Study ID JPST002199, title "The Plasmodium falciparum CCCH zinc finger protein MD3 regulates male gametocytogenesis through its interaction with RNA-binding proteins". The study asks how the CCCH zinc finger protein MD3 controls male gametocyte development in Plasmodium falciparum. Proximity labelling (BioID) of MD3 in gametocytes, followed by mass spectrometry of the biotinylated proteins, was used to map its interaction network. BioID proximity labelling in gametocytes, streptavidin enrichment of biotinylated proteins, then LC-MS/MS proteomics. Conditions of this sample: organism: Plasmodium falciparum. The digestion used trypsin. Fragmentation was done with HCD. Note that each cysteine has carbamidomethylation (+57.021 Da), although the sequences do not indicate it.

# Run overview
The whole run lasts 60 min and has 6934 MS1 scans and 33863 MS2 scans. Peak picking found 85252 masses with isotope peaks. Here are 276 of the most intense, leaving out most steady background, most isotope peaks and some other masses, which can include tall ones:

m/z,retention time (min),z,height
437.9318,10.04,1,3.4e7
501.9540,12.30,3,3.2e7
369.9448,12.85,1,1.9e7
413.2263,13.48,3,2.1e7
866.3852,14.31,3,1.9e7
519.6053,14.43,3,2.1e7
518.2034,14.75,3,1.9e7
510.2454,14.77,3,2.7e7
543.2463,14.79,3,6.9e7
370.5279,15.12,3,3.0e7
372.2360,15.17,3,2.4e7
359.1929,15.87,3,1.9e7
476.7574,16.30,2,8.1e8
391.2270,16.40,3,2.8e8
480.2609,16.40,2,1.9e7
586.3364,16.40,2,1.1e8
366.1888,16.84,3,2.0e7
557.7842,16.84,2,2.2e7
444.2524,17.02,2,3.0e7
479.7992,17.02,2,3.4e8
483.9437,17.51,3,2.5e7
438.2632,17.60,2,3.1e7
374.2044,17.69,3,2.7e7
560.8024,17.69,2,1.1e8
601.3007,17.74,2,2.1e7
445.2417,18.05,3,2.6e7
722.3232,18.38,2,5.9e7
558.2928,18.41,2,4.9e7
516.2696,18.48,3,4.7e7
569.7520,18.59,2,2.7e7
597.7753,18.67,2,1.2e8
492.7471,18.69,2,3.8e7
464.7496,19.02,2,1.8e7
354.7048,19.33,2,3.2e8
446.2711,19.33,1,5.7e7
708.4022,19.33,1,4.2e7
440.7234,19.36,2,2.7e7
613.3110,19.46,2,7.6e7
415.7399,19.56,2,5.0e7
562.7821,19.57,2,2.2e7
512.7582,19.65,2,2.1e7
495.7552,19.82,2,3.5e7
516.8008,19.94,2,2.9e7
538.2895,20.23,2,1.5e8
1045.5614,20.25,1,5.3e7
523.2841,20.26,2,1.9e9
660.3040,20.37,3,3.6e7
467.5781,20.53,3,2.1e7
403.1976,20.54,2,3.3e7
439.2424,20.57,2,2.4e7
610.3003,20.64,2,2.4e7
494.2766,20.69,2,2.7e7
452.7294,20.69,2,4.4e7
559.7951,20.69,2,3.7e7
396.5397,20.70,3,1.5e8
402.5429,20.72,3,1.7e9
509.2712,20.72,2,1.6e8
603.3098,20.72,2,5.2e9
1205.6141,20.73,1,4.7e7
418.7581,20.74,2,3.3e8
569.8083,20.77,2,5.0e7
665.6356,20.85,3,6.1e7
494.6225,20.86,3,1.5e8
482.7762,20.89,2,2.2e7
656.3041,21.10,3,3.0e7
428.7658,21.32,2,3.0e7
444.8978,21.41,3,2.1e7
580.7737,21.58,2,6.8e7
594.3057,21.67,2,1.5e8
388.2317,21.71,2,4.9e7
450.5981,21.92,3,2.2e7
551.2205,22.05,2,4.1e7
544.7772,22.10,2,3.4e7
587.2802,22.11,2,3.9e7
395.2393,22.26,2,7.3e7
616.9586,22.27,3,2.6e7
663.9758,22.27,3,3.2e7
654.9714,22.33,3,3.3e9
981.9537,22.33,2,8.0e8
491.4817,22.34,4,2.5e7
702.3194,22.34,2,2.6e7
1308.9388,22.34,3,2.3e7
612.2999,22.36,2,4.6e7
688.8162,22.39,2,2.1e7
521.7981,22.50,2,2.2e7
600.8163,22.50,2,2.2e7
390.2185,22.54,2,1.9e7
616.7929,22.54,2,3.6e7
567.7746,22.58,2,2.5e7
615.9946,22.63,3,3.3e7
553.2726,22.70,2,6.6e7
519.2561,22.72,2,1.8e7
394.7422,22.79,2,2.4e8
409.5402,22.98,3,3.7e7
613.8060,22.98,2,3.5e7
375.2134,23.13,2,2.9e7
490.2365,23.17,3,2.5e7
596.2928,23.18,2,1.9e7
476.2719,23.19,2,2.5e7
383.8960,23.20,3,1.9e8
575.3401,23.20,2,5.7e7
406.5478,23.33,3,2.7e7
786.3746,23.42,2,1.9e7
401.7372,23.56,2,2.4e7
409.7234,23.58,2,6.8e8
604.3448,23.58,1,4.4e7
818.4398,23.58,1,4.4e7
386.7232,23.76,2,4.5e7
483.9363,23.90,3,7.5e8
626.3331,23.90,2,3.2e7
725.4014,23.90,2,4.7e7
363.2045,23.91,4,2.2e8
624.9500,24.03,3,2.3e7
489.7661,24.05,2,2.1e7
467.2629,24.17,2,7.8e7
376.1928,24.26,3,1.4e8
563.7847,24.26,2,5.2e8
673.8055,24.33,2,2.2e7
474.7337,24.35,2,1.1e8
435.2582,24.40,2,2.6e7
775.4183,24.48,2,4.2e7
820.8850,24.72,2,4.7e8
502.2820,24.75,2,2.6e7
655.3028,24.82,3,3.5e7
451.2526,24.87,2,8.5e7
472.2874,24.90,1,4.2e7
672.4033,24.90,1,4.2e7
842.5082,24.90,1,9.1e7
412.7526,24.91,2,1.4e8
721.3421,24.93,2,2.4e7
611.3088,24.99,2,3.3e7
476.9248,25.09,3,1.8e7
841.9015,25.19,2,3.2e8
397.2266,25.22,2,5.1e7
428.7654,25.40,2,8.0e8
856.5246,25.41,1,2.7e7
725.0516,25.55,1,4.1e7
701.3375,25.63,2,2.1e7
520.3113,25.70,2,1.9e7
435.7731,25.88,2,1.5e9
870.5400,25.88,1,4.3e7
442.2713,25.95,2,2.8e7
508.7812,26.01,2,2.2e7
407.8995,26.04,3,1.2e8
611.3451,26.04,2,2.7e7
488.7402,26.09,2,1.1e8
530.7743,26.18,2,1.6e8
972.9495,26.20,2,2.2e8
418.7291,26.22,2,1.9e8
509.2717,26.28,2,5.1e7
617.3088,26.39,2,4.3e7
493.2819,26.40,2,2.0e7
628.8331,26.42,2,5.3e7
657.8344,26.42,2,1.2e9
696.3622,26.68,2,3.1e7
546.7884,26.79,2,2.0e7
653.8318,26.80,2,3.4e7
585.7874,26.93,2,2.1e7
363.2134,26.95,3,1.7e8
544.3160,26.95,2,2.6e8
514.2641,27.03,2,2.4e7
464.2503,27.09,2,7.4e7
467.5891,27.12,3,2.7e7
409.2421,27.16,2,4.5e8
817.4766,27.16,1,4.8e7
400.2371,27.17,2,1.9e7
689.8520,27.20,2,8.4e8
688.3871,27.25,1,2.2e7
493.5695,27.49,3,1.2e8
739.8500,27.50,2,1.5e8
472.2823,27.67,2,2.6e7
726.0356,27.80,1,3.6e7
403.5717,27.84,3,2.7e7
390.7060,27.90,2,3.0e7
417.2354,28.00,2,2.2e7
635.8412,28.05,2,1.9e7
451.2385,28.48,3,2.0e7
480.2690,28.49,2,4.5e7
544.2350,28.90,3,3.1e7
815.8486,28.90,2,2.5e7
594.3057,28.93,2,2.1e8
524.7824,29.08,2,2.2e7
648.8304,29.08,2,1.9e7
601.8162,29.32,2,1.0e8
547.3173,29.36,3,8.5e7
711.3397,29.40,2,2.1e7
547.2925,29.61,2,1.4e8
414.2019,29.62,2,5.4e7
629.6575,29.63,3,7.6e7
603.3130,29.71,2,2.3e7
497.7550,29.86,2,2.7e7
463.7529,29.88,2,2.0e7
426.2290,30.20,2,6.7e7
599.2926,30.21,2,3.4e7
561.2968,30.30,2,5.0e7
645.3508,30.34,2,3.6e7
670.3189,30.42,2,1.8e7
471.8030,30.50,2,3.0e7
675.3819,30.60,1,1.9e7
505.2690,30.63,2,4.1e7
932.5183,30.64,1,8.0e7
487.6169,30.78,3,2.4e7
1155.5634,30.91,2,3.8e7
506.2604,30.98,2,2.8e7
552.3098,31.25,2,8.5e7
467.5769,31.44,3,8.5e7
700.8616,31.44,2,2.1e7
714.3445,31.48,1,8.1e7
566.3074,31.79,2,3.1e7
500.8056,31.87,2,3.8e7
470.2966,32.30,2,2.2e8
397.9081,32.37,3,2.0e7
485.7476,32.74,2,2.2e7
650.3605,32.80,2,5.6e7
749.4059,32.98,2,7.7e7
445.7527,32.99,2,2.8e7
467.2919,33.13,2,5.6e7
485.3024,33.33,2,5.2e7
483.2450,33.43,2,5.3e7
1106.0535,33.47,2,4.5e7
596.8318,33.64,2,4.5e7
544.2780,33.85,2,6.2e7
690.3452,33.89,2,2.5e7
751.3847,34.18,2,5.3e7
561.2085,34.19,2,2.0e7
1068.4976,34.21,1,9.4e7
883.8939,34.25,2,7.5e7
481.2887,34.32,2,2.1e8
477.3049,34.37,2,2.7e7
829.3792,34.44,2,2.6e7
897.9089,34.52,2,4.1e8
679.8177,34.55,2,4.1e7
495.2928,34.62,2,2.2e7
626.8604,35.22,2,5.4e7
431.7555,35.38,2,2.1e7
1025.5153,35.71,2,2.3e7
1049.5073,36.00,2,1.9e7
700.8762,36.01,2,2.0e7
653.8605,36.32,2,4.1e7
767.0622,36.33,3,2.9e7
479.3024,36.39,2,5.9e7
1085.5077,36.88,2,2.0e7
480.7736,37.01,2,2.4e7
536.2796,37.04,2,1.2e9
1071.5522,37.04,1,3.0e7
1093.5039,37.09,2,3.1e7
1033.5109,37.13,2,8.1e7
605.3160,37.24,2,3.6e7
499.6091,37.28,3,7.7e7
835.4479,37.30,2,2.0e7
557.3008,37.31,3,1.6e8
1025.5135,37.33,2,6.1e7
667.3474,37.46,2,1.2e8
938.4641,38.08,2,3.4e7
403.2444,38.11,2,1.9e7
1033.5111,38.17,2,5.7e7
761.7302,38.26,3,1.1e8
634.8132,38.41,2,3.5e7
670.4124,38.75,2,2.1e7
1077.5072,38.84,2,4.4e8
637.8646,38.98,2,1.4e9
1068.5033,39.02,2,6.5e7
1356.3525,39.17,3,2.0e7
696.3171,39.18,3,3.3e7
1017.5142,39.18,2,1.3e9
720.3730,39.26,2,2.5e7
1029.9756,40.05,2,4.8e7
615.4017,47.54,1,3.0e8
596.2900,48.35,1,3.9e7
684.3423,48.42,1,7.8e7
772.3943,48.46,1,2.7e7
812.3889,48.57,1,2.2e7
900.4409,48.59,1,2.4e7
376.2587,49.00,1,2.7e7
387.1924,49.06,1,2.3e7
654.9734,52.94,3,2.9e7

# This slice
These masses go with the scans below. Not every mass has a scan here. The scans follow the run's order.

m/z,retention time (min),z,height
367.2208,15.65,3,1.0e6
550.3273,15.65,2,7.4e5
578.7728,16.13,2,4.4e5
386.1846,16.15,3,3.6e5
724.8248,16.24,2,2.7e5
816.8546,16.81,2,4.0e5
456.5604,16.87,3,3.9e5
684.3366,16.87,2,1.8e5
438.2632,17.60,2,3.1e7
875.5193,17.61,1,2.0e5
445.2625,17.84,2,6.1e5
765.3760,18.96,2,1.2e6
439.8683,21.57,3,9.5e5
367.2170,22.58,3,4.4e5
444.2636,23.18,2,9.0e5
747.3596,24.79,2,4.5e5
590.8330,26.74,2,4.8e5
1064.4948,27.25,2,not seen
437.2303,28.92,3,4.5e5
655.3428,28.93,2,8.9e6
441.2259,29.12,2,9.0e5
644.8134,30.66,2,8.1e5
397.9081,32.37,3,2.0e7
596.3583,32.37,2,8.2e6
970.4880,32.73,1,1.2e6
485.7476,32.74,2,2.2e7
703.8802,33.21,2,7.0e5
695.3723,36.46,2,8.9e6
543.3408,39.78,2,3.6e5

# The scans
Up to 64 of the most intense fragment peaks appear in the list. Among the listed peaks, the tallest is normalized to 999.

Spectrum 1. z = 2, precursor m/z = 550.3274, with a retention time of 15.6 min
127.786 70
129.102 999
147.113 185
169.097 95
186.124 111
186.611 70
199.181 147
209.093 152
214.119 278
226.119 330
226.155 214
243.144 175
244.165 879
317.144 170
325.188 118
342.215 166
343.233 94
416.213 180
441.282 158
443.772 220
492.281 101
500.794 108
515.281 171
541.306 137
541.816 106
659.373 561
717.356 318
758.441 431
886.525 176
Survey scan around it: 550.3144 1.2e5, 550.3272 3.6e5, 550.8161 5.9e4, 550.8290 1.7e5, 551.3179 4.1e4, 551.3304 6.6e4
Peptide candidates: {"VNKVTTNVPK": "99%"}
Interpreted peaks:
127.786 70 unknown
129.102 999 y(1)-18
147.113 185 y(1)
169.097 95 unknown
186.124 111 a(2)
186.611 70 unknown
199.181 147 unknown
209.093 152 unknown
214.119 278 b(2)
226.119 330 unknown
226.155 214 y(2)-18
243.144 175 int(NK)
244.165 879 y(2)
317.144 170 int(TTN)
325.188 118 b(3)-17
342.215 166 b(3)
343.233 94 y(3)
416.213 180 int(VTTN)
441.282 158 b(4)
443.772 220 y(8)^2
492.281 101 y(9)-17^2
500.794 108 y(9)^2
515.281 171 unknown
541.306 137 unknown
541.816 106 p-17^2
659.373 561 y(6)
717.356 318 unknown
758.441 431 y(7)
886.525 176 unknown

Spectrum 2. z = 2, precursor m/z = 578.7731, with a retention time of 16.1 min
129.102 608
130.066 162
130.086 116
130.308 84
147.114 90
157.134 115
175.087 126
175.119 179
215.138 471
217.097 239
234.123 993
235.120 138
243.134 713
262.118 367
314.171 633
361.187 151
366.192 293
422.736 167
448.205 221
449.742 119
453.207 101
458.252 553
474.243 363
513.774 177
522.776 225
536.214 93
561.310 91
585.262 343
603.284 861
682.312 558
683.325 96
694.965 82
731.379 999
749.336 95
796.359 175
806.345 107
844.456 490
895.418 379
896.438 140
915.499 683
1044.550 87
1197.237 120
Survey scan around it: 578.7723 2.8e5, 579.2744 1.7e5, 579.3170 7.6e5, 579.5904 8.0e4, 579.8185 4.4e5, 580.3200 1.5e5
Peptide candidates: {"NFVNPHEGDK": "99%"}
Interpreted peaks:
129.102 608 y(1)-18
130.066 162 unknown
130.086 116 y(1)-17
130.308 84 unknown
147.114 90 y(1)
157.134 115 unknown
175.087 126 unknown
175.119 179 unknown
215.138 471 unknown
217.097 239 unknown
234.123 993 a(2)
235.120 138 unknown
243.134 713 unknown
262.118 367 b(2)
314.171 633 unknown
361.187 151 b(3)
366.192 293 unknown
422.736 167 unknown
448.205 221 y(4)
449.742 119 unknown
453.207 101 unknown
458.252 553 unknown
474.243 363 unknown
513.774 177 unknown
522.776 225 unknown
536.214 93 int(PHEGD)
561.310 91 unknown
585.262 343 y(5)
603.284 861 unknown
682.312 558 y(6)
683.325 96 unknown
694.965 82 unknown
731.379 999 unknown
749.336 95 unknown
796.359 175 y(7)
806.345 107 unknown
844.456 490 unknown
895.418 379 b(8)
896.438 140 unknown
915.499 683 unknown
1044.550 87 unknown
1197.237 120 unknown
Probable second peptide in the scan: LEALKENGGAR (2+, m/z 579.32): 175.119 = y(1) | 243.134 = b(2) | 314.171 = b(3) | 474.243 = y(5) | 603.284 = y(6) | 731.379 = y(7) | 915.499 = y(9) | 1044.550 = y(10)

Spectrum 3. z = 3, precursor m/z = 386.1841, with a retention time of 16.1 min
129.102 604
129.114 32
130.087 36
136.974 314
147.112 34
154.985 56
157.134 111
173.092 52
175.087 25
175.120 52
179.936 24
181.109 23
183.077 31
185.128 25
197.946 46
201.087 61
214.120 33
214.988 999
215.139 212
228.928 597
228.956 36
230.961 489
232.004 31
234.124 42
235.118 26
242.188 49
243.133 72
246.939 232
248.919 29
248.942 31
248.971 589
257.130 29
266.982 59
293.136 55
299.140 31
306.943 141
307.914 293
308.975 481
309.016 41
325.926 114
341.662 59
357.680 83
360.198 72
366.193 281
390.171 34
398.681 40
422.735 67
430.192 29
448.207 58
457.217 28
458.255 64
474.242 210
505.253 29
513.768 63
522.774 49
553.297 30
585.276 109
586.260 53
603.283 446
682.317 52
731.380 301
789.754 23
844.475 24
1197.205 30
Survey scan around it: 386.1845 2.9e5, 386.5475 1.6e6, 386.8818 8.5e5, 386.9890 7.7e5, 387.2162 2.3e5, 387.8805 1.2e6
The same neutral mass as scan 2, at another charge and at about the same time. Shared peaks include scan 2's y(1), y(4) and y(6).
Peptide candidates: {"NFVNPHEGDK": "90%"}
Interpreted peaks:
129.102 604 y(1)-18
129.114 32 unknown
130.087 36 y(1)-17
136.974 314 unknown
147.112 34 y(1)
154.985 56 unknown
157.134 111 unknown
173.092 52 unknown
175.087 25 unknown
175.120 52 unknown
179.936 24 unknown
181.109 23 unknown
183.077 31 unknown
185.128 25 unknown
197.946 46 unknown
201.087 61 unknown
214.120 33 unknown
214.988 999 unknown
215.139 212 unknown
228.928 597 unknown
228.956 36 unknown
230.961 489 unknown
232.004 31 unknown
234.124 42 a(2)
235.118 26 unknown
242.188 49 unknown
243.133 72 unknown
246.939 232 unknown
248.919 29 unknown
248.942 31 unknown
248.971 589 unknown
257.130 29 unknown
266.982 59 unknown
293.136 55 y(5)^2
299.140 31 unknown
306.943 141 unknown
307.914 293 unknown
308.975 481 unknown
309.016 41 unknown
325.926 114 unknown
341.662 59 y(6)^2
357.680 83 unknown
360.198 72 unknown
366.193 281 unknown
390.171 34 y(7)-17^2
398.681 40 y(7)^2
422.735 67 unknown
430.192 29 y(4)-18
448.207 58 y(4)
457.217 28 b(4)-18
458.255 64 unknown
474.242 210 unknown
505.253 29 unknown
513.768 63 unknown
522.774 49 unknown
553.297 30 unknown
585.276 109 unknown
586.260 53 unknown
603.283 446 unknown
682.317 52 y(6)
731.380 301 unknown
789.754 23 unknown
844.475 24 unknown
1197.205 30 unknown
Probable second peptide in the scan: LEALKENGGAR (3+, m/z 386.55): 175.120 = y(1) | 243.133 = b(2) | 360.198 = y(4) | 474.242 = y(5) | 603.283 = y(6) | 731.380 = y(7)

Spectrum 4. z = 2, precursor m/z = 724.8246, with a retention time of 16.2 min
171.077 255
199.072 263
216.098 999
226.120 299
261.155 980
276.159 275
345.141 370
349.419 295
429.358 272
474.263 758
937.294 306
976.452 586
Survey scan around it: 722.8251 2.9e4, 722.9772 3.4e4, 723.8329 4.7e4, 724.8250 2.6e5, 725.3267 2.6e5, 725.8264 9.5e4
Peptide candidates: {"TNEQCDNINVNK": "90%"}
Interpreted peaks:
171.077 255 unknown
199.072 263 b(2)-17
216.098 999 b(2)
226.120 299 unknown
261.155 980 y(2)
276.159 275 unknown
345.141 370 b(3)
349.419 295 unknown
429.358 272 unknown
474.263 758 y(4)
937.294 306 unknown
976.452 586 y(8)

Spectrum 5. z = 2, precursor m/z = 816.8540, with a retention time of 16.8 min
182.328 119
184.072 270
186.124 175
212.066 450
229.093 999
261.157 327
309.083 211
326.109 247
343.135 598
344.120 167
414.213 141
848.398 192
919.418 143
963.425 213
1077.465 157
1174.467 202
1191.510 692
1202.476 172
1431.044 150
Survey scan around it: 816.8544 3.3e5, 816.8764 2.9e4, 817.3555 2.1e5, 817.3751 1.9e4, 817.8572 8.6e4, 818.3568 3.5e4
Peptide candidates: {"NNNVNNDMNNDINK": "99%"}
Interpreted peaks:
182.328 119 unknown
184.072 270 unknown
186.124 175 unknown
212.066 450 b(2)-17
229.093 999 b(2)
261.157 327 y(2)
309.083 211 unknown
326.109 247 b(3)-17
343.135 598 b(3)
344.120 167 int(NND)
414.213 141 unknown
848.398 192 y(7)
919.418 143 unknown
963.425 213 y(8)
1077.465 157 y(9)
1174.467 202 unknown
1191.510 692 y(10)
1202.476 172 unknown
1431.044 150 unknown

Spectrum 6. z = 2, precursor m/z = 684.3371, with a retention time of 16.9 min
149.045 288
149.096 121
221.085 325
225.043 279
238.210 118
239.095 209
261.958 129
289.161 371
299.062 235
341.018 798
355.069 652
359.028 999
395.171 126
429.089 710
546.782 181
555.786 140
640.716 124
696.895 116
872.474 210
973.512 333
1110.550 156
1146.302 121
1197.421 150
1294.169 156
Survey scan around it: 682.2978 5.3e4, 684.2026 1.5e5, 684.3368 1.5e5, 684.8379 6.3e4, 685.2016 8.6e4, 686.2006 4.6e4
Peptide candidates: {"EQHTNQLIDNR": "90%"}
Interpreted peaks:
149.045 288 unknown
149.096 121 unknown
221.085 325 unknown
225.043 279 unknown
238.210 118 unknown
239.095 209 unknown
261.958 129 unknown
289.161 371 y(2)
299.062 235 unknown
341.018 798 unknown
355.069 652 unknown
359.028 999 unknown
395.171 126 b(3)
429.089 710 unknown
546.782 181 y(9)-18^2
555.786 140 y(9)^2
640.716 124 unknown
696.895 116 unknown
872.474 210 y(7)
973.512 333 y(8)
1110.550 156 y(9)
1146.302 121 unknown
1197.421 150 unknown
1294.169 156 unknown

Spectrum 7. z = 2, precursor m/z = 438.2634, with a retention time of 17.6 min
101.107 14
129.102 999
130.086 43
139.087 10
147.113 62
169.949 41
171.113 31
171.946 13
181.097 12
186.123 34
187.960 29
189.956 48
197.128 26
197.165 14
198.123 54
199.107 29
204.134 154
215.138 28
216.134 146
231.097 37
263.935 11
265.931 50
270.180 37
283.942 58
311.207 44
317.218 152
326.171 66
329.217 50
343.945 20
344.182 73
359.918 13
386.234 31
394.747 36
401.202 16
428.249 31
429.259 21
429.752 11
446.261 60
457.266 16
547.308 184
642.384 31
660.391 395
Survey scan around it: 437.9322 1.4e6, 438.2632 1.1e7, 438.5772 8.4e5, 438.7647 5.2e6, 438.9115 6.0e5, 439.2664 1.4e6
Peptide candidates: {"SKLTELGK": "99%"}
Interpreted peaks:
101.107 14 imm. K
129.102 999 y(1)-18
130.086 43 y(1)-17
139.087 10 unknown
147.113 62 y(1)
169.949 41 unknown
171.113 31 int(LG)
171.946 13 unknown
181.097 12 unknown
186.123 34 y(2)-18
187.960 29 unknown
189.956 48 unknown
197.128 26 int(LT-18)
197.165 14 unknown
198.123 54 b(2)-18
199.107 29 b(2)-17
204.134 154 y(2)
215.138 28 int(LT)
216.134 146 b(2)
231.097 37 int(TE)
263.935 11 unknown
265.931 50 unknown
270.180 37 unknown
283.942 58 unknown
311.207 44 b(3)-18
317.218 152 y(3)
326.171 66 int(LTE-18)
329.217 50 b(3)
343.945 20 unknown
344.182 73 int(LTE)
359.918 13 unknown
386.234 31 y(7)-17^2
394.747 36 y(7)^2
401.202 16 int(TELG)
428.249 31 y(4)-18
429.259 21 p-18^2
429.752 11 p-17^2
446.261 60 y(4)
457.266 16 int(LTEL)
547.308 184 y(5)
642.384 31 y(6)-18
660.391 395 y(6)

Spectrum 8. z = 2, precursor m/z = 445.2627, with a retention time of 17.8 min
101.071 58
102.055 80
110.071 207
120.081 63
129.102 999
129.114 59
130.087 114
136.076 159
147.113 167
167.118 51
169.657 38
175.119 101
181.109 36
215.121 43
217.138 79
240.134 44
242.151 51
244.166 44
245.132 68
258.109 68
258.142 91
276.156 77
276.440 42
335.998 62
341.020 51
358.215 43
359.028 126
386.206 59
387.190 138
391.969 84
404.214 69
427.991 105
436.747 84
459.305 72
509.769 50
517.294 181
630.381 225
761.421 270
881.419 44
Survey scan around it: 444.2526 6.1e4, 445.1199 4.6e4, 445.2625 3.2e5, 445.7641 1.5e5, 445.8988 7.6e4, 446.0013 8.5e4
Peptide candidates: {"KMILQEK": "99%"}
Interpreted peaks:
101.071 58 imm. Q
102.055 80 imm. E
110.071 207 unknown
120.081 63 unknown
129.102 999 y(1)-18
129.114 59 unknown
130.087 114 y(1)-17
136.076 159 unknown
147.113 167 y(1)
167.118 51 unknown
169.657 38 unknown
175.119 101 unknown
181.109 36 unknown
215.121 43 unknown
217.138 79 unknown
240.134 44 unknown
242.151 51 unknown
244.166 44 unknown
245.132 68 unknown
258.109 68 unknown
258.142 91 y(2)-18
276.156 77 y(2)
276.440 42 unknown
335.998 62 unknown
341.020 51 unknown
358.215 43 int(MIL)
359.028 126 unknown
386.206 59 y(3)-18
387.190 138 y(3)-17
391.969 84 unknown
404.214 69 y(3)
427.991 105 unknown
436.747 84 p-17^2
459.305 72 unknown
509.769 50 unknown
517.294 181 y(4)
630.381 225 y(5)
761.421 270 y(6)
881.419 44 unknown

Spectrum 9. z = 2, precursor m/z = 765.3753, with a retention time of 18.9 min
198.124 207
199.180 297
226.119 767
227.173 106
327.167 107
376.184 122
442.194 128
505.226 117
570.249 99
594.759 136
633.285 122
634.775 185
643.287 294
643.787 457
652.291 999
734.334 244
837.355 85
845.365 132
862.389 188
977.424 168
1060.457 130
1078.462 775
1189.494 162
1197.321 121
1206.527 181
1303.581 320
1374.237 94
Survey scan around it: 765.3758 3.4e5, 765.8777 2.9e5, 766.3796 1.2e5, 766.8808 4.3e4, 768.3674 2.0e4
Peptide candidates: {"LLPQTDQTQENDK": "99%"}
Interpreted peaks:
198.124 207 int(PQ-28)
199.180 297 a(2)
226.119 767 int(PQ)
227.173 106 b(2)
327.167 107 int(PQT)
376.184 122 y(3)
442.194 128 int(PQTD)
505.226 117 y(4)
570.249 99 int(PQTDQ)
594.759 136 y(10)-18^2
633.285 122 y(5)
634.775 185 unknown
643.287 294 y(11)-18^2
643.787 457 y(11)-17^2
652.291 999 y(11)^2
734.334 244 y(6)
837.355 85 unknown
845.365 132 y(7)-17
862.389 188 y(7)
977.424 168 y(8)
1060.457 130 y(9)-18
1078.462 775 y(9)
1189.494 162 y(10)-17
1197.321 121 unknown
1206.527 181 y(10)
1303.581 320 y(11)
1374.237 94 unknown

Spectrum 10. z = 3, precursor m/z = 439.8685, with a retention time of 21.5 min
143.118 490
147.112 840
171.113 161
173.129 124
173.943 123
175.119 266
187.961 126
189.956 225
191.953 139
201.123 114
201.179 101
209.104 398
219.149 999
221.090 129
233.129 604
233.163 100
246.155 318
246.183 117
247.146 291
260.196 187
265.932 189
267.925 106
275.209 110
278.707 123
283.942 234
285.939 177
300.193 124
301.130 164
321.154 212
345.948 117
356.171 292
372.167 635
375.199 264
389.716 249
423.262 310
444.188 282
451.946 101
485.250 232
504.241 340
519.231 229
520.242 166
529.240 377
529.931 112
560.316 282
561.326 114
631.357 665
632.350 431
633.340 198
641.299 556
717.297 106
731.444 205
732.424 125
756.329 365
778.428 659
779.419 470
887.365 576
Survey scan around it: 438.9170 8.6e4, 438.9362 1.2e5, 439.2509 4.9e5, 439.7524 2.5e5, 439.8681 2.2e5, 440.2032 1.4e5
Peptide candidates: {"PYGIMDHEEAR": "99%"}
Interpreted peaks:
143.118 490 unknown
147.112 840 unknown
171.113 161 unknown
173.129 124 unknown
173.943 123 unknown
175.119 266 y(1)
187.961 126 unknown
189.956 225 unknown
191.953 139 unknown
201.123 114 unknown
201.179 101 unknown
209.104 398 unknown
219.149 999 unknown
221.090 129 unknown
233.129 604 a(2)
233.163 100 unknown
246.155 318 y(2)
246.183 117 unknown
247.146 291 unknown
260.196 187 unknown
265.932 189 unknown
267.925 106 unknown
275.209 110 unknown
278.707 123 unknown
283.942 234 unknown
285.939 177 unknown
300.193 124 unknown
301.130 164 unknown
321.154 212 y(5)^2
345.948 117 unknown
356.171 292 unknown
372.167 635 unknown
375.199 264 y(3)
389.716 249 unknown
423.262 310 unknown
444.188 282 y(7)^2
451.946 101 unknown
485.250 232 unknown
504.241 340 y(4)
519.231 229 unknown
520.242 166 unknown
529.240 377 y(9)^2
529.931 112 unknown
560.316 282 unknown
561.326 114 unknown
631.357 665 unknown
632.350 431 unknown
633.340 198 unknown
641.299 556 y(5)
717.297 106 unknown
731.444 205 unknown
732.424 125 unknown
756.329 365 y(6)
778.428 659 unknown
779.419 470 unknown
887.365 576 y(7)

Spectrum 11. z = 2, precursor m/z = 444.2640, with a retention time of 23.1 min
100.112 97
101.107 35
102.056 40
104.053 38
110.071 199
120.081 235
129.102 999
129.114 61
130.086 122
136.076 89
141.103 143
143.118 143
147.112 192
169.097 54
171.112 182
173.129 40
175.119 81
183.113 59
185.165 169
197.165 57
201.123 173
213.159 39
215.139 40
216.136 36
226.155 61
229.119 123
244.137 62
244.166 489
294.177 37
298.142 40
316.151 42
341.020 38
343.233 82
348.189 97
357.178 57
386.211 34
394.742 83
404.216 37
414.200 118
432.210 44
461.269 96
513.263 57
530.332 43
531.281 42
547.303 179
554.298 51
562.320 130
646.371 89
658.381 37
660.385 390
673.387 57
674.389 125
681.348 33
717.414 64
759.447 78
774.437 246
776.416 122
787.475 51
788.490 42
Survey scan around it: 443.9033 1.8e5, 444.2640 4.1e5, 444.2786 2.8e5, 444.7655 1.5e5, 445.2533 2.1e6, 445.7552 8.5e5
Peptide candidates: {"IGSSSLVPK": "99%"}
Interpreted peaks:
100.112 97 unknown
101.107 35 imm. K
102.056 40 unknown
104.053 38 unknown
110.071 199 unknown
120.081 235 unknown
129.102 999 y(1)-18
129.114 61 unknown
130.086 122 y(1)-17
136.076 89 unknown
141.103 143 unknown
143.118 143 a(2)
147.112 192 y(1)
169.097 54 unknown
171.112 182 b(2)
173.129 40 unknown
175.119 81 unknown
183.113 59 unknown
185.165 169 unknown
197.165 57 unknown
201.123 173 unknown
213.159 39 unknown
215.139 40 unknown
216.136 36 unknown
226.155 61 y(2)-18
229.119 123 unknown
244.137 62 unknown
244.166 489 y(2)
294.177 37 unknown
298.142 40 unknown
316.151 42 unknown
341.020 38 unknown
343.233 82 y(3)
348.189 97 unknown
357.178 57 unknown
386.211 34 unknown
394.742 83 unknown
404.216 37 a(5)
414.200 118 b(5)-18
432.210 44 b(5)
461.269 96 unknown
513.263 57 unknown
530.332 43 unknown
531.281 42 unknown
547.303 179 unknown
554.298 51 unknown
562.320 130 unknown
646.371 89 unknown
658.381 37 unknown
660.385 390 unknown
673.387 57 unknown
674.389 125 unknown
681.348 33 unknown
717.414 64 y(7)
759.447 78 unknown
774.437 246 y(8)
776.416 122 unknown
787.475 51 unknown
788.490 42 unknown
Probable second peptide in the scan: IDVTLNSK (2+, m/z 445.25): 229.119 = b(2) | 348.189 = y(3) | 461.269 = y(4) | 562.320 = y(5) | 776.416 = y(7)

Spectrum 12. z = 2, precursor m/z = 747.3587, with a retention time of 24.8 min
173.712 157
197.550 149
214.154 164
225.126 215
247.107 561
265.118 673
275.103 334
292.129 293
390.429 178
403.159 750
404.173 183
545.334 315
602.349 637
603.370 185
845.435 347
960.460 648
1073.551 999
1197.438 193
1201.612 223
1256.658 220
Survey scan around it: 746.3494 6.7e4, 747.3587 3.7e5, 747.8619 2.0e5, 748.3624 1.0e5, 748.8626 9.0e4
Peptide candidates: {"EYQLDNEGPSTLK": "99%"}
Interpreted peaks:
173.712 157 unknown
197.550 149 unknown
214.154 164 unknown
225.126 215 unknown
247.107 561 unknown
265.118 673 a(2)
275.103 334 b(2)-18
292.129 293 int(YQ)
390.429 178 unknown
403.159 750 b(3)-18
404.173 183 unknown
545.334 315 y(5)
602.349 637 y(6)
603.370 185 unknown
845.435 347 y(8)
960.460 648 y(9)
1073.551 999 y(10)
1197.438 193 unknown
1201.612 223 y(11)
1256.658 220 unknown

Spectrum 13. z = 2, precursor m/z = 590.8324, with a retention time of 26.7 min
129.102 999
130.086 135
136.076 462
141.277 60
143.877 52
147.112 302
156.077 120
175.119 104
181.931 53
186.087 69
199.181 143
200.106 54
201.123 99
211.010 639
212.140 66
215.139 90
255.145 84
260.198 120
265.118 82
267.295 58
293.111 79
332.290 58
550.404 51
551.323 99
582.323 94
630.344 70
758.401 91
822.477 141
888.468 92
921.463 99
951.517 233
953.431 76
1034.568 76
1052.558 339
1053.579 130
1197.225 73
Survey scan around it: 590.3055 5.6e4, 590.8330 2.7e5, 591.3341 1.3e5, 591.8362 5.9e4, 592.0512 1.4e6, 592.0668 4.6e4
Peptide candidates: {"KTESLAQYLK": "99%"}
Interpreted peaks:
129.102 999 y(1)-18
130.086 135 y(1)-17
136.076 462 imm. Y
141.277 60 unknown
143.877 52 unknown
147.112 302 y(1)
156.077 120 unknown
175.119 104 unknown
181.931 53 unknown
186.087 69 unknown
199.181 143 unknown
200.106 54 unknown
201.123 99 int(SL)
211.010 639 unknown
212.140 66 b(2)-18
215.139 90 unknown
255.145 84 unknown
260.198 120 y(2)
265.118 82 unknown
267.295 58 unknown
293.111 79 unknown
332.290 58 unknown
550.404 51 unknown
551.323 99 y(4)
582.323 94 p-17^2
630.344 70 b(6)
758.401 91 b(7)
822.477 141 y(7)
888.468 92 unknown
921.463 99 b(8)
951.517 233 y(8)
953.431 76 unknown
1034.568 76 b(9)
1052.558 339 y(9)
1053.579 130 unknown
1197.225 73 unknown

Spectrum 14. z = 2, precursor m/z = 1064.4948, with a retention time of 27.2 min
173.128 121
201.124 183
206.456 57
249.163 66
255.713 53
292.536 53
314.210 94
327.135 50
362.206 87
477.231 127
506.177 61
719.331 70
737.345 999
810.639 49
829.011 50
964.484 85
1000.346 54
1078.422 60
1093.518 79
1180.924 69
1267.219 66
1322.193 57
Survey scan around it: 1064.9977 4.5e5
Peptide candidates: {"SIIYNNDSQENIPYDNTK": "90%"}
Interpreted peaks:
173.128 121 a(2)
201.124 183 b(2)
206.456 57 unknown
249.163 66 unknown
255.713 53 unknown
292.536 53 unknown
314.210 94 b(3)
327.135 50 unknown
362.206 87 y(3)
477.231 127 y(4)
506.177 61 unknown
719.331 70 y(6)-18
737.345 999 y(6)
810.639 49 unknown
829.011 50 unknown
964.484 85 y(8)
1000.346 54 unknown
1078.422 60 unknown
1093.518 79 y(9)
1180.924 69 unknown
1267.219 66 unknown
1322.193 57 unknown

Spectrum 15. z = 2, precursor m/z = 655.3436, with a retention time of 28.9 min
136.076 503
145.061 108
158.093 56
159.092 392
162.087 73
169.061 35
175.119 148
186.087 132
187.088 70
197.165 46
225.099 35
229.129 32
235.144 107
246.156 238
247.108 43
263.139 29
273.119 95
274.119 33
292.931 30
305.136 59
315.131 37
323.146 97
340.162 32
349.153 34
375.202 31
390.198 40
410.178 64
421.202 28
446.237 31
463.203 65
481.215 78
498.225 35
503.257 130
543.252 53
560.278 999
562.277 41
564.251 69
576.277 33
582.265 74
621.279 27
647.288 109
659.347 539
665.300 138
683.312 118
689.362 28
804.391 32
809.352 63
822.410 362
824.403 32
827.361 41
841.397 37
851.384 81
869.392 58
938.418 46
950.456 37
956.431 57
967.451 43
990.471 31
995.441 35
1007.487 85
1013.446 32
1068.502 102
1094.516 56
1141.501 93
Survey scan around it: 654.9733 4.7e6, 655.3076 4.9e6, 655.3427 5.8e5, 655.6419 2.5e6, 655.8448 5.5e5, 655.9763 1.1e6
Peptide candidates: {"KITYDLWNEK": "99%"}
Interpreted peaks:
136.076 503 imm. Y
145.061 108 unknown
158.093 56 unknown
159.092 392 imm. W
162.087 73 unknown
169.061 35 unknown
175.119 148 unknown
186.087 132 unknown
187.088 70 unknown
197.165 46 unknown
225.099 35 unknown
229.129 32 unknown
235.144 107 unknown
246.156 238 unknown
247.108 43 unknown
263.139 29 unknown
273.119 95 unknown
274.119 33 unknown
292.931 30 unknown
305.136 59 unknown
315.131 37 unknown
323.146 97 unknown
340.162 32 unknown
349.153 34 unknown
375.202 31 unknown
390.198 40 y(3)
410.178 64 unknown
421.202 28 unknown
446.237 31 unknown
463.203 65 unknown
481.215 78 unknown
498.225 35 unknown
503.257 130 unknown
543.252 53 unknown
560.278 999 unknown
562.277 41 unknown
564.251 69 unknown
576.277 33 y(4)
582.265 74 unknown
621.279 27 unknown
647.288 109 unknown
659.347 539 unknown
665.300 138 unknown
683.312 118 unknown
689.362 28 y(5)
804.391 32 y(6)
809.352 63 unknown
822.410 362 unknown
824.403 32 unknown
827.361 41 unknown
841.397 37 unknown
851.384 81 unknown
869.392 58 unknown
938.418 46 unknown
950.456 37 unknown
956.431 57 unknown
967.451 43 y(7)
990.471 31 unknown
995.441 35 unknown
1007.487 85 unknown
1013.446 32 unknown
1068.502 102 y(8)
1094.516 56 unknown
1141.501 93 unknown
Probable second peptide in the scan: NAHSATTWSGQYVGGAEAR (3+, m/z 654.97): 175.119 = y(1) | 186.087 = b(2) | 246.156 = y(2) | 323.146 = b(3) | 410.178 = b(4) | 446.237 = y(4) | 481.215 = b(5) | 503.257 = y(5) | 560.278 = y(6) | 582.265 = b(6) | 659.347 = y(7) | 683.312 = b(7) | 822.410 = y(8) | 869.392 = b(8) | 1007.487 = y(10) | 1013.446 = b(10) | 1094.516 = y(11) | 1141.501 = b(11)

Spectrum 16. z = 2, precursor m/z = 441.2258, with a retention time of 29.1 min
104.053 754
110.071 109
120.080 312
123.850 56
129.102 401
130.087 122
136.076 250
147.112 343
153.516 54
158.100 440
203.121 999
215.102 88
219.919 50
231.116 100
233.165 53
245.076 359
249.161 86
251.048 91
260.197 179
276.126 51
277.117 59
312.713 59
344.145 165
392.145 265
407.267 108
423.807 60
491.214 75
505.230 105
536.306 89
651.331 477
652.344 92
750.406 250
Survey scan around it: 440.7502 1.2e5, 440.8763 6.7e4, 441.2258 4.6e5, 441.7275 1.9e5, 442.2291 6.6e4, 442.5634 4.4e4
Peptide candidates: {"MVDEFLK": "99%"}
Interpreted peaks:
104.053 754 imm. M
110.071 109 unknown
120.080 312 imm. F
123.850 56 unknown
129.102 401 y(1)-18
130.087 122 y(1)-17
136.076 250 unknown
147.112 343 y(1)
153.516 54 unknown
158.100 440 unknown
203.121 999 a(2)
215.102 88 int(VD)
219.919 50 unknown
231.116 100 b(2)
233.165 53 unknown
245.076 359 int(DE)
249.161 86 unknown
251.048 91 unknown
260.197 179 y(2)
276.126 51 unknown
277.117 59 int(EF)
312.713 59 unknown
344.145 165 int(VDE)
392.145 265 int(DEF)
407.267 108 y(3)
423.807 60 unknown
491.214 75 int(VDEF)
505.230 105 int(DEFL)
536.306 89 y(4)
651.331 477 y(5)
652.344 92 unknown
750.406 250 y(6)

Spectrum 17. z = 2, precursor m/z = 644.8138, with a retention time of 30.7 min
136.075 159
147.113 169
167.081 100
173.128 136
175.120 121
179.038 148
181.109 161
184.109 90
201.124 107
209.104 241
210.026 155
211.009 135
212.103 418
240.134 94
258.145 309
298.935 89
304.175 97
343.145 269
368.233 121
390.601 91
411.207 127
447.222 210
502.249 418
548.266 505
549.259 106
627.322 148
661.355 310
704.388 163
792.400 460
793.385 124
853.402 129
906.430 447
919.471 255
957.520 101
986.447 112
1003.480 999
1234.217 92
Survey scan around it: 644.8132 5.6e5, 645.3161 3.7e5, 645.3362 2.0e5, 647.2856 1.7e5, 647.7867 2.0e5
Peptide candidates: {"DGIPNMLTGNEK": "99%"}
Interpreted peaks:
136.075 159 unknown
147.113 169 y(1)
167.081 100 unknown
173.128 136 unknown
175.120 121 unknown
179.038 148 unknown
181.109 161 unknown
184.109 90 int(PN-28)
201.124 107 unknown
209.104 241 unknown
210.026 155 unknown
211.009 135 unknown
212.103 418 int(PN)
240.134 94 unknown
258.145 309 a(3)
298.935 89 unknown
304.175 97 unknown
343.145 269 int(PNM)
368.233 121 unknown
390.601 91 unknown
411.207 127 unknown
447.222 210 y(4)
502.249 418 y(9)^2
548.266 505 y(5)
549.259 106 unknown
627.322 148 unknown
661.355 310 y(6)
704.388 163 unknown
792.400 460 y(7)
793.385 124 unknown
853.402 129 unknown
906.430 447 y(8)
919.471 255 unknown
957.520 101 unknown
986.447 112 y(9)-17
1003.480 999 y(9)
1234.217 92 unknown

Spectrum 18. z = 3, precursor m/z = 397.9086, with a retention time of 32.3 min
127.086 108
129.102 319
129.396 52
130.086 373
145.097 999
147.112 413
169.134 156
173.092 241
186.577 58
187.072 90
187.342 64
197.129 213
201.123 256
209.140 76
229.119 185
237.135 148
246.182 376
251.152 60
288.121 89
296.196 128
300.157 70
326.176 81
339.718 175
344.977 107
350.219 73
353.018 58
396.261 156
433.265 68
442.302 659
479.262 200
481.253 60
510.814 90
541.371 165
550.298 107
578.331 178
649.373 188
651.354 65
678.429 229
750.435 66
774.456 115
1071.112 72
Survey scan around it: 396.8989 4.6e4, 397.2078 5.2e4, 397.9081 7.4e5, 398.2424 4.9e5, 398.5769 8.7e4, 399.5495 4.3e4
Peptide candidates: {"TADLLHVPVVK": "99%"}
Interpreted peaks:
127.086 108 unknown
129.102 319 y(1)-18
129.396 52 unknown
130.086 373 y(1)-17
145.097 999 a(2)
147.112 413 y(1)
169.134 156 int(VP-28)
173.092 241 b(2)
186.577 58 unknown
187.072 90 int(AD)
187.342 64 unknown
197.129 213 int(VP)
201.123 256 int(DL-28)
209.140 76 int(HV-28)
229.119 185 int(DL)
237.135 148 int(HV)
246.182 376 y(2)
251.152 60 int(LH)
288.121 89 b(3)
296.196 128 int(VPV)
300.157 70 int(ADL)
326.176 81 b(6)^2
339.718 175 y(6)^2
344.977 107 unknown
350.219 73 int(LHV)
353.018 58 unknown
396.261 156 y(7)^2
433.265 68 unknown
442.302 659 y(4)
479.262 200 int(DLLH)
481.253 60 unknown
510.814 90 unknown
541.371 165 y(5)
550.298 107 unknown
578.331 178 unknown
649.373 188 unknown
651.354 65 b(6)
678.429 229 y(6)
750.435 66 unknown
774.456 115 unknown
1071.112 72 unknown

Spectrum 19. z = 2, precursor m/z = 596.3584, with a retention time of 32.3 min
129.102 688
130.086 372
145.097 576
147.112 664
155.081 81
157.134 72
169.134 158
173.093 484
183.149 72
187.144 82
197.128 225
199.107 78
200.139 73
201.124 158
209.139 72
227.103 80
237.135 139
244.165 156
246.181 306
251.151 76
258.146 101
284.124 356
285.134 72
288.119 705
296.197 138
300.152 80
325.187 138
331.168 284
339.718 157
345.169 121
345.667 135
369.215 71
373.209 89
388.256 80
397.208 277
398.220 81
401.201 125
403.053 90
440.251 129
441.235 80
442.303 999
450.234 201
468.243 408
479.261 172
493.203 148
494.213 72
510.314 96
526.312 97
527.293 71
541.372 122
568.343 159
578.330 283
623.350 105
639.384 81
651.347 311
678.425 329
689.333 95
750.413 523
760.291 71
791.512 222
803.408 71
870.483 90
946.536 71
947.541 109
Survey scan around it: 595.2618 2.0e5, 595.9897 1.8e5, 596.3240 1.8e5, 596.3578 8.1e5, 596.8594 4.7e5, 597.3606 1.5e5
Same neutral mass as scan 18, at another charge and at about the same time. Recurring here: that scan's b(3), b(6), y(1), y(2), y(4), y(5), y(6) and y(6)^2.
Peptide candidates: {"TADLLHVPVVK": "99%"}
Interpreted peaks:
129.102 688 y(1)-18
130.086 372 y(1)-17
145.097 576 a(2)
147.112 664 y(1)
155.081 81 b(2)-18
157.134 72 unknown
169.134 158 int(VP-28)
173.093 484 b(2)
183.149 72 unknown
187.144 82 unknown
197.128 225 int(VP)
199.107 78 unknown
200.139 73 unknown
201.124 158 unknown
209.139 72 int(HV-28)
227.103 80 unknown
237.135 139 int(HV)
244.165 156 unknown
246.181 306 y(2)
251.151 76 int(LH)
258.146 101 unknown
284.124 356 unknown
285.134 72 unknown
288.119 705 b(3)
296.197 138 int(VPV)
300.152 80 unknown
325.187 138 unknown
331.168 284 unknown
339.718 157 y(6)^2
345.169 121 unknown
345.667 135 unknown
369.215 71 unknown
373.209 89 a(4)
388.256 80 unknown
397.208 277 unknown
398.220 81 unknown
401.201 125 b(4)
403.053 90 unknown
440.251 129 unknown
441.235 80 unknown
442.303 999 y(4)
450.234 201 unknown
468.243 408 unknown
479.261 172 int(DLLH)
493.203 148 unknown
494.213 72 unknown
510.314 96 y(9)^2
526.312 97 unknown
527.293 71 unknown
541.372 122 y(5)
568.343 159 unknown
578.330 283 unknown
623.350 105 a(6)
639.384 81 unknown
651.347 311 b(6)
678.425 329 y(6)
689.333 95 unknown
750.413 523 b(7)
760.291 71 unknown
791.512 222 y(7)
803.408 71 unknown
870.483 90 unknown
946.536 71 b(9)
947.541 109 unknown

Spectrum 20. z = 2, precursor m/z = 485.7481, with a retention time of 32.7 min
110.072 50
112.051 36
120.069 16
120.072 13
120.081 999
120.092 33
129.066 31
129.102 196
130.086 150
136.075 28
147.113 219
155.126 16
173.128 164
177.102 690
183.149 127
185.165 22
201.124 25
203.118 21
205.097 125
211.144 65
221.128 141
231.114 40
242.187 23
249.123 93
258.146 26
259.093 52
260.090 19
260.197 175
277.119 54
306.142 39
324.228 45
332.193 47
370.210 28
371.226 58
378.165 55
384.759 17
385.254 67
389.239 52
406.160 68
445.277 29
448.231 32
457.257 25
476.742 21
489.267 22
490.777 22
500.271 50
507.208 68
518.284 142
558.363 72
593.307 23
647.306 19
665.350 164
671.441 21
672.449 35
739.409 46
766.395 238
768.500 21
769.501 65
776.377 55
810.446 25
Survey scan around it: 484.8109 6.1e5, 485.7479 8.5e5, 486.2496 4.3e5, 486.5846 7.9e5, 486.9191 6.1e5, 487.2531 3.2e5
Peptide candidates: {"GFTFEELK": "99%"}
Interpreted peaks:
110.072 50 unknown
112.051 36 unknown
120.069 16 unknown
120.072 13 unknown
120.081 999 imm. F
120.092 33 unknown
129.066 31 unknown
129.102 196 y(1)-18
130.086 150 y(1)-17
136.075 28 unknown
147.113 219 y(1)
155.126 16 unknown
173.128 164 unknown
177.102 690 a(2)
183.149 127 unknown
185.165 22 unknown
201.124 25 unknown
203.118 21 unknown
205.097 125 b(2)
211.144 65 unknown
221.128 141 int(FT-28)
231.114 40 int(FT-18)
242.187 23 y(2)-18
249.123 93 int(FT)
258.146 26 unknown
259.093 52 int(EE)
260.090 19 unknown
260.197 175 y(2)
277.119 54 int(FE)
306.142 39 b(3)
324.228 45 unknown
332.193 47 unknown
370.210 28 unknown
371.226 58 y(3)-18
378.165 55 int(TFE)
384.759 17 unknown
385.254 67 unknown
389.239 52 y(3)
406.160 68 int(FEE)
445.277 29 unknown
448.231 32 y(7)-18^2
457.257 25 unknown
476.742 21 p-18^2
489.267 22 unknown
490.777 22 unknown
500.271 50 y(4)-18
507.208 68 int(TFEE)
518.284 142 y(4)
558.363 72 unknown
593.307 23 unknown
647.306 19 unknown
665.350 164 y(5)
671.441 21 unknown
672.449 35 unknown
739.409 46 unknown
766.395 238 y(6)
768.500 21 unknown
769.501 65 unknown
776.377 55 unknown
810.446 25 unknown

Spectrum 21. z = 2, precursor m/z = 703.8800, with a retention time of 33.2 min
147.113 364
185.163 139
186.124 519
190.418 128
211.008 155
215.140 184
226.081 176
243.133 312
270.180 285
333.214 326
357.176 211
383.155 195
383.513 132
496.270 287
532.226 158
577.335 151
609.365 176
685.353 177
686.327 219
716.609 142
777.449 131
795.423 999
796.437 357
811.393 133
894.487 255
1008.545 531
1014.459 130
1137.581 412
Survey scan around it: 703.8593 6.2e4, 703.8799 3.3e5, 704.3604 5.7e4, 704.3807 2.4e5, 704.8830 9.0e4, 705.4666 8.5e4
Peptide candidates: {"GVIENVGEIYSVK": "99%"}
Interpreted peaks:
147.113 364 y(1)
185.163 139 unknown
186.124 519 unknown
190.418 128 unknown
211.008 155 unknown
215.140 184 int(IE-28)
226.081 176 unknown
243.133 312 int(IE)
270.180 285 b(3)
333.214 326 y(3)
357.176 211 int(IEN)
383.155 195 unknown
383.513 132 unknown
496.270 287 y(4)
532.226 158 unknown
577.335 151 unknown
609.365 176 y(5)
685.353 177 unknown
686.327 219 unknown
716.609 142 unknown
777.449 131 unknown
795.423 999 y(7)
796.437 357 unknown
811.393 133 unknown
894.487 255 y(8)
1008.545 531 y(9)
1014.459 130 unknown
1137.581 412 y(10)

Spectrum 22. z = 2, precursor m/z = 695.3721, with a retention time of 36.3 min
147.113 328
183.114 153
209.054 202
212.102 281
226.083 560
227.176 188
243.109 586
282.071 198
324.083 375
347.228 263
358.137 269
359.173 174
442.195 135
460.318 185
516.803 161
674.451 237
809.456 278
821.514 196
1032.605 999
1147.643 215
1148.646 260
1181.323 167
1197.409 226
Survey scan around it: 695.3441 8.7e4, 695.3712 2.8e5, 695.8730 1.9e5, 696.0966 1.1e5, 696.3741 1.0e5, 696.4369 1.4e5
Peptide candidates: {"NQDPNFTLISIK": "99%"}
Interpreted peaks:
147.113 328 y(1)
183.114 153 unknown
209.054 202 unknown
212.102 281 int(PN)
226.083 560 b(2)-17
227.176 188 int(LI)
243.109 586 b(2)
282.071 198 unknown
324.083 375 unknown
347.228 263 y(3)
358.137 269 b(3)
359.173 174 int(PNF)
442.195 135 unknown
460.318 185 y(4)
516.803 161 y(9)^2
674.451 237 y(6)
809.456 278 unknown
821.514 196 y(7)
1032.605 999 y(9)
1147.643 215 y(10)
1148.646 260 y(10) M+1
1181.323 167 unknown
1197.409 226 unknown

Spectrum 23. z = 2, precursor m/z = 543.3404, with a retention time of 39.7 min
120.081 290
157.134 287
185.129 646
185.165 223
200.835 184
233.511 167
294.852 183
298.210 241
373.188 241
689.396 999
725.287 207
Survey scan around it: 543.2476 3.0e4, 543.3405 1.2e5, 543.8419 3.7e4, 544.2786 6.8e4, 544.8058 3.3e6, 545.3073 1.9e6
Peptide candidates: {"LALVPFQGIK": "90%"}
Interpreted peaks:
120.081 290 imm. F
157.134 287 a(2)
185.129 646 b(2)
185.165 223 unknown
200.835 184 unknown
233.511 167 unknown
294.852 183 unknown
298.210 241 b(3)
373.188 241 int(PFQ)
689.396 999 y(6)
725.287 207 unknown

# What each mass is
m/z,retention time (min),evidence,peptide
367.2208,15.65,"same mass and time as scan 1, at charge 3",VNKVTTNVPK
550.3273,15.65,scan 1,VNKVTTNVPK
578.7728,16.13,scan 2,NFVNPHEGDK
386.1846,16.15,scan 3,NFVNPHEGDK
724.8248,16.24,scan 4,TNEQCDNINVNK
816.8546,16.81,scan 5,NNNVNNDMNNDINK
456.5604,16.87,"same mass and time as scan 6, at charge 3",EQHTNQLIDNR
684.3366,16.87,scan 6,EQHTNQLIDNR
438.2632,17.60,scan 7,SKLTELGK
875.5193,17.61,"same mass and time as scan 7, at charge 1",SKLTELGK
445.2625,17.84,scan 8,KMILQEK
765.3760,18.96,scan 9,LLPQTDQTQENDK
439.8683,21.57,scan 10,PYGIMDHEEAR
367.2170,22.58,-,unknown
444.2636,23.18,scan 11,IGSSSLVPK
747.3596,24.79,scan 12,EYQLDNEGPSTLK
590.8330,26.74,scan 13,KTESLAQYLK
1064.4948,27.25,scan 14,SIIYNNDSQENIPYDNTK
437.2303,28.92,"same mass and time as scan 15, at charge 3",KITYDLWNEK
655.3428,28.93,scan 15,KITYDLWNEK
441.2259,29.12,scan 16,MVDEFLK
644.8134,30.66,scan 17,DGIPNMLTGNEK
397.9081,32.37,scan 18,TADLLHVPVVK
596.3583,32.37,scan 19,TADLLHVPVVK
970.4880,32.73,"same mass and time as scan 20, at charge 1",GFTFEELK
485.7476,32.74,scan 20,GFTFEELK
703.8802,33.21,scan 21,GVIENVGEIYSVK
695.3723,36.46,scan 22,NQDPNFTLISIK
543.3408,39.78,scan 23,LALVPFQGIK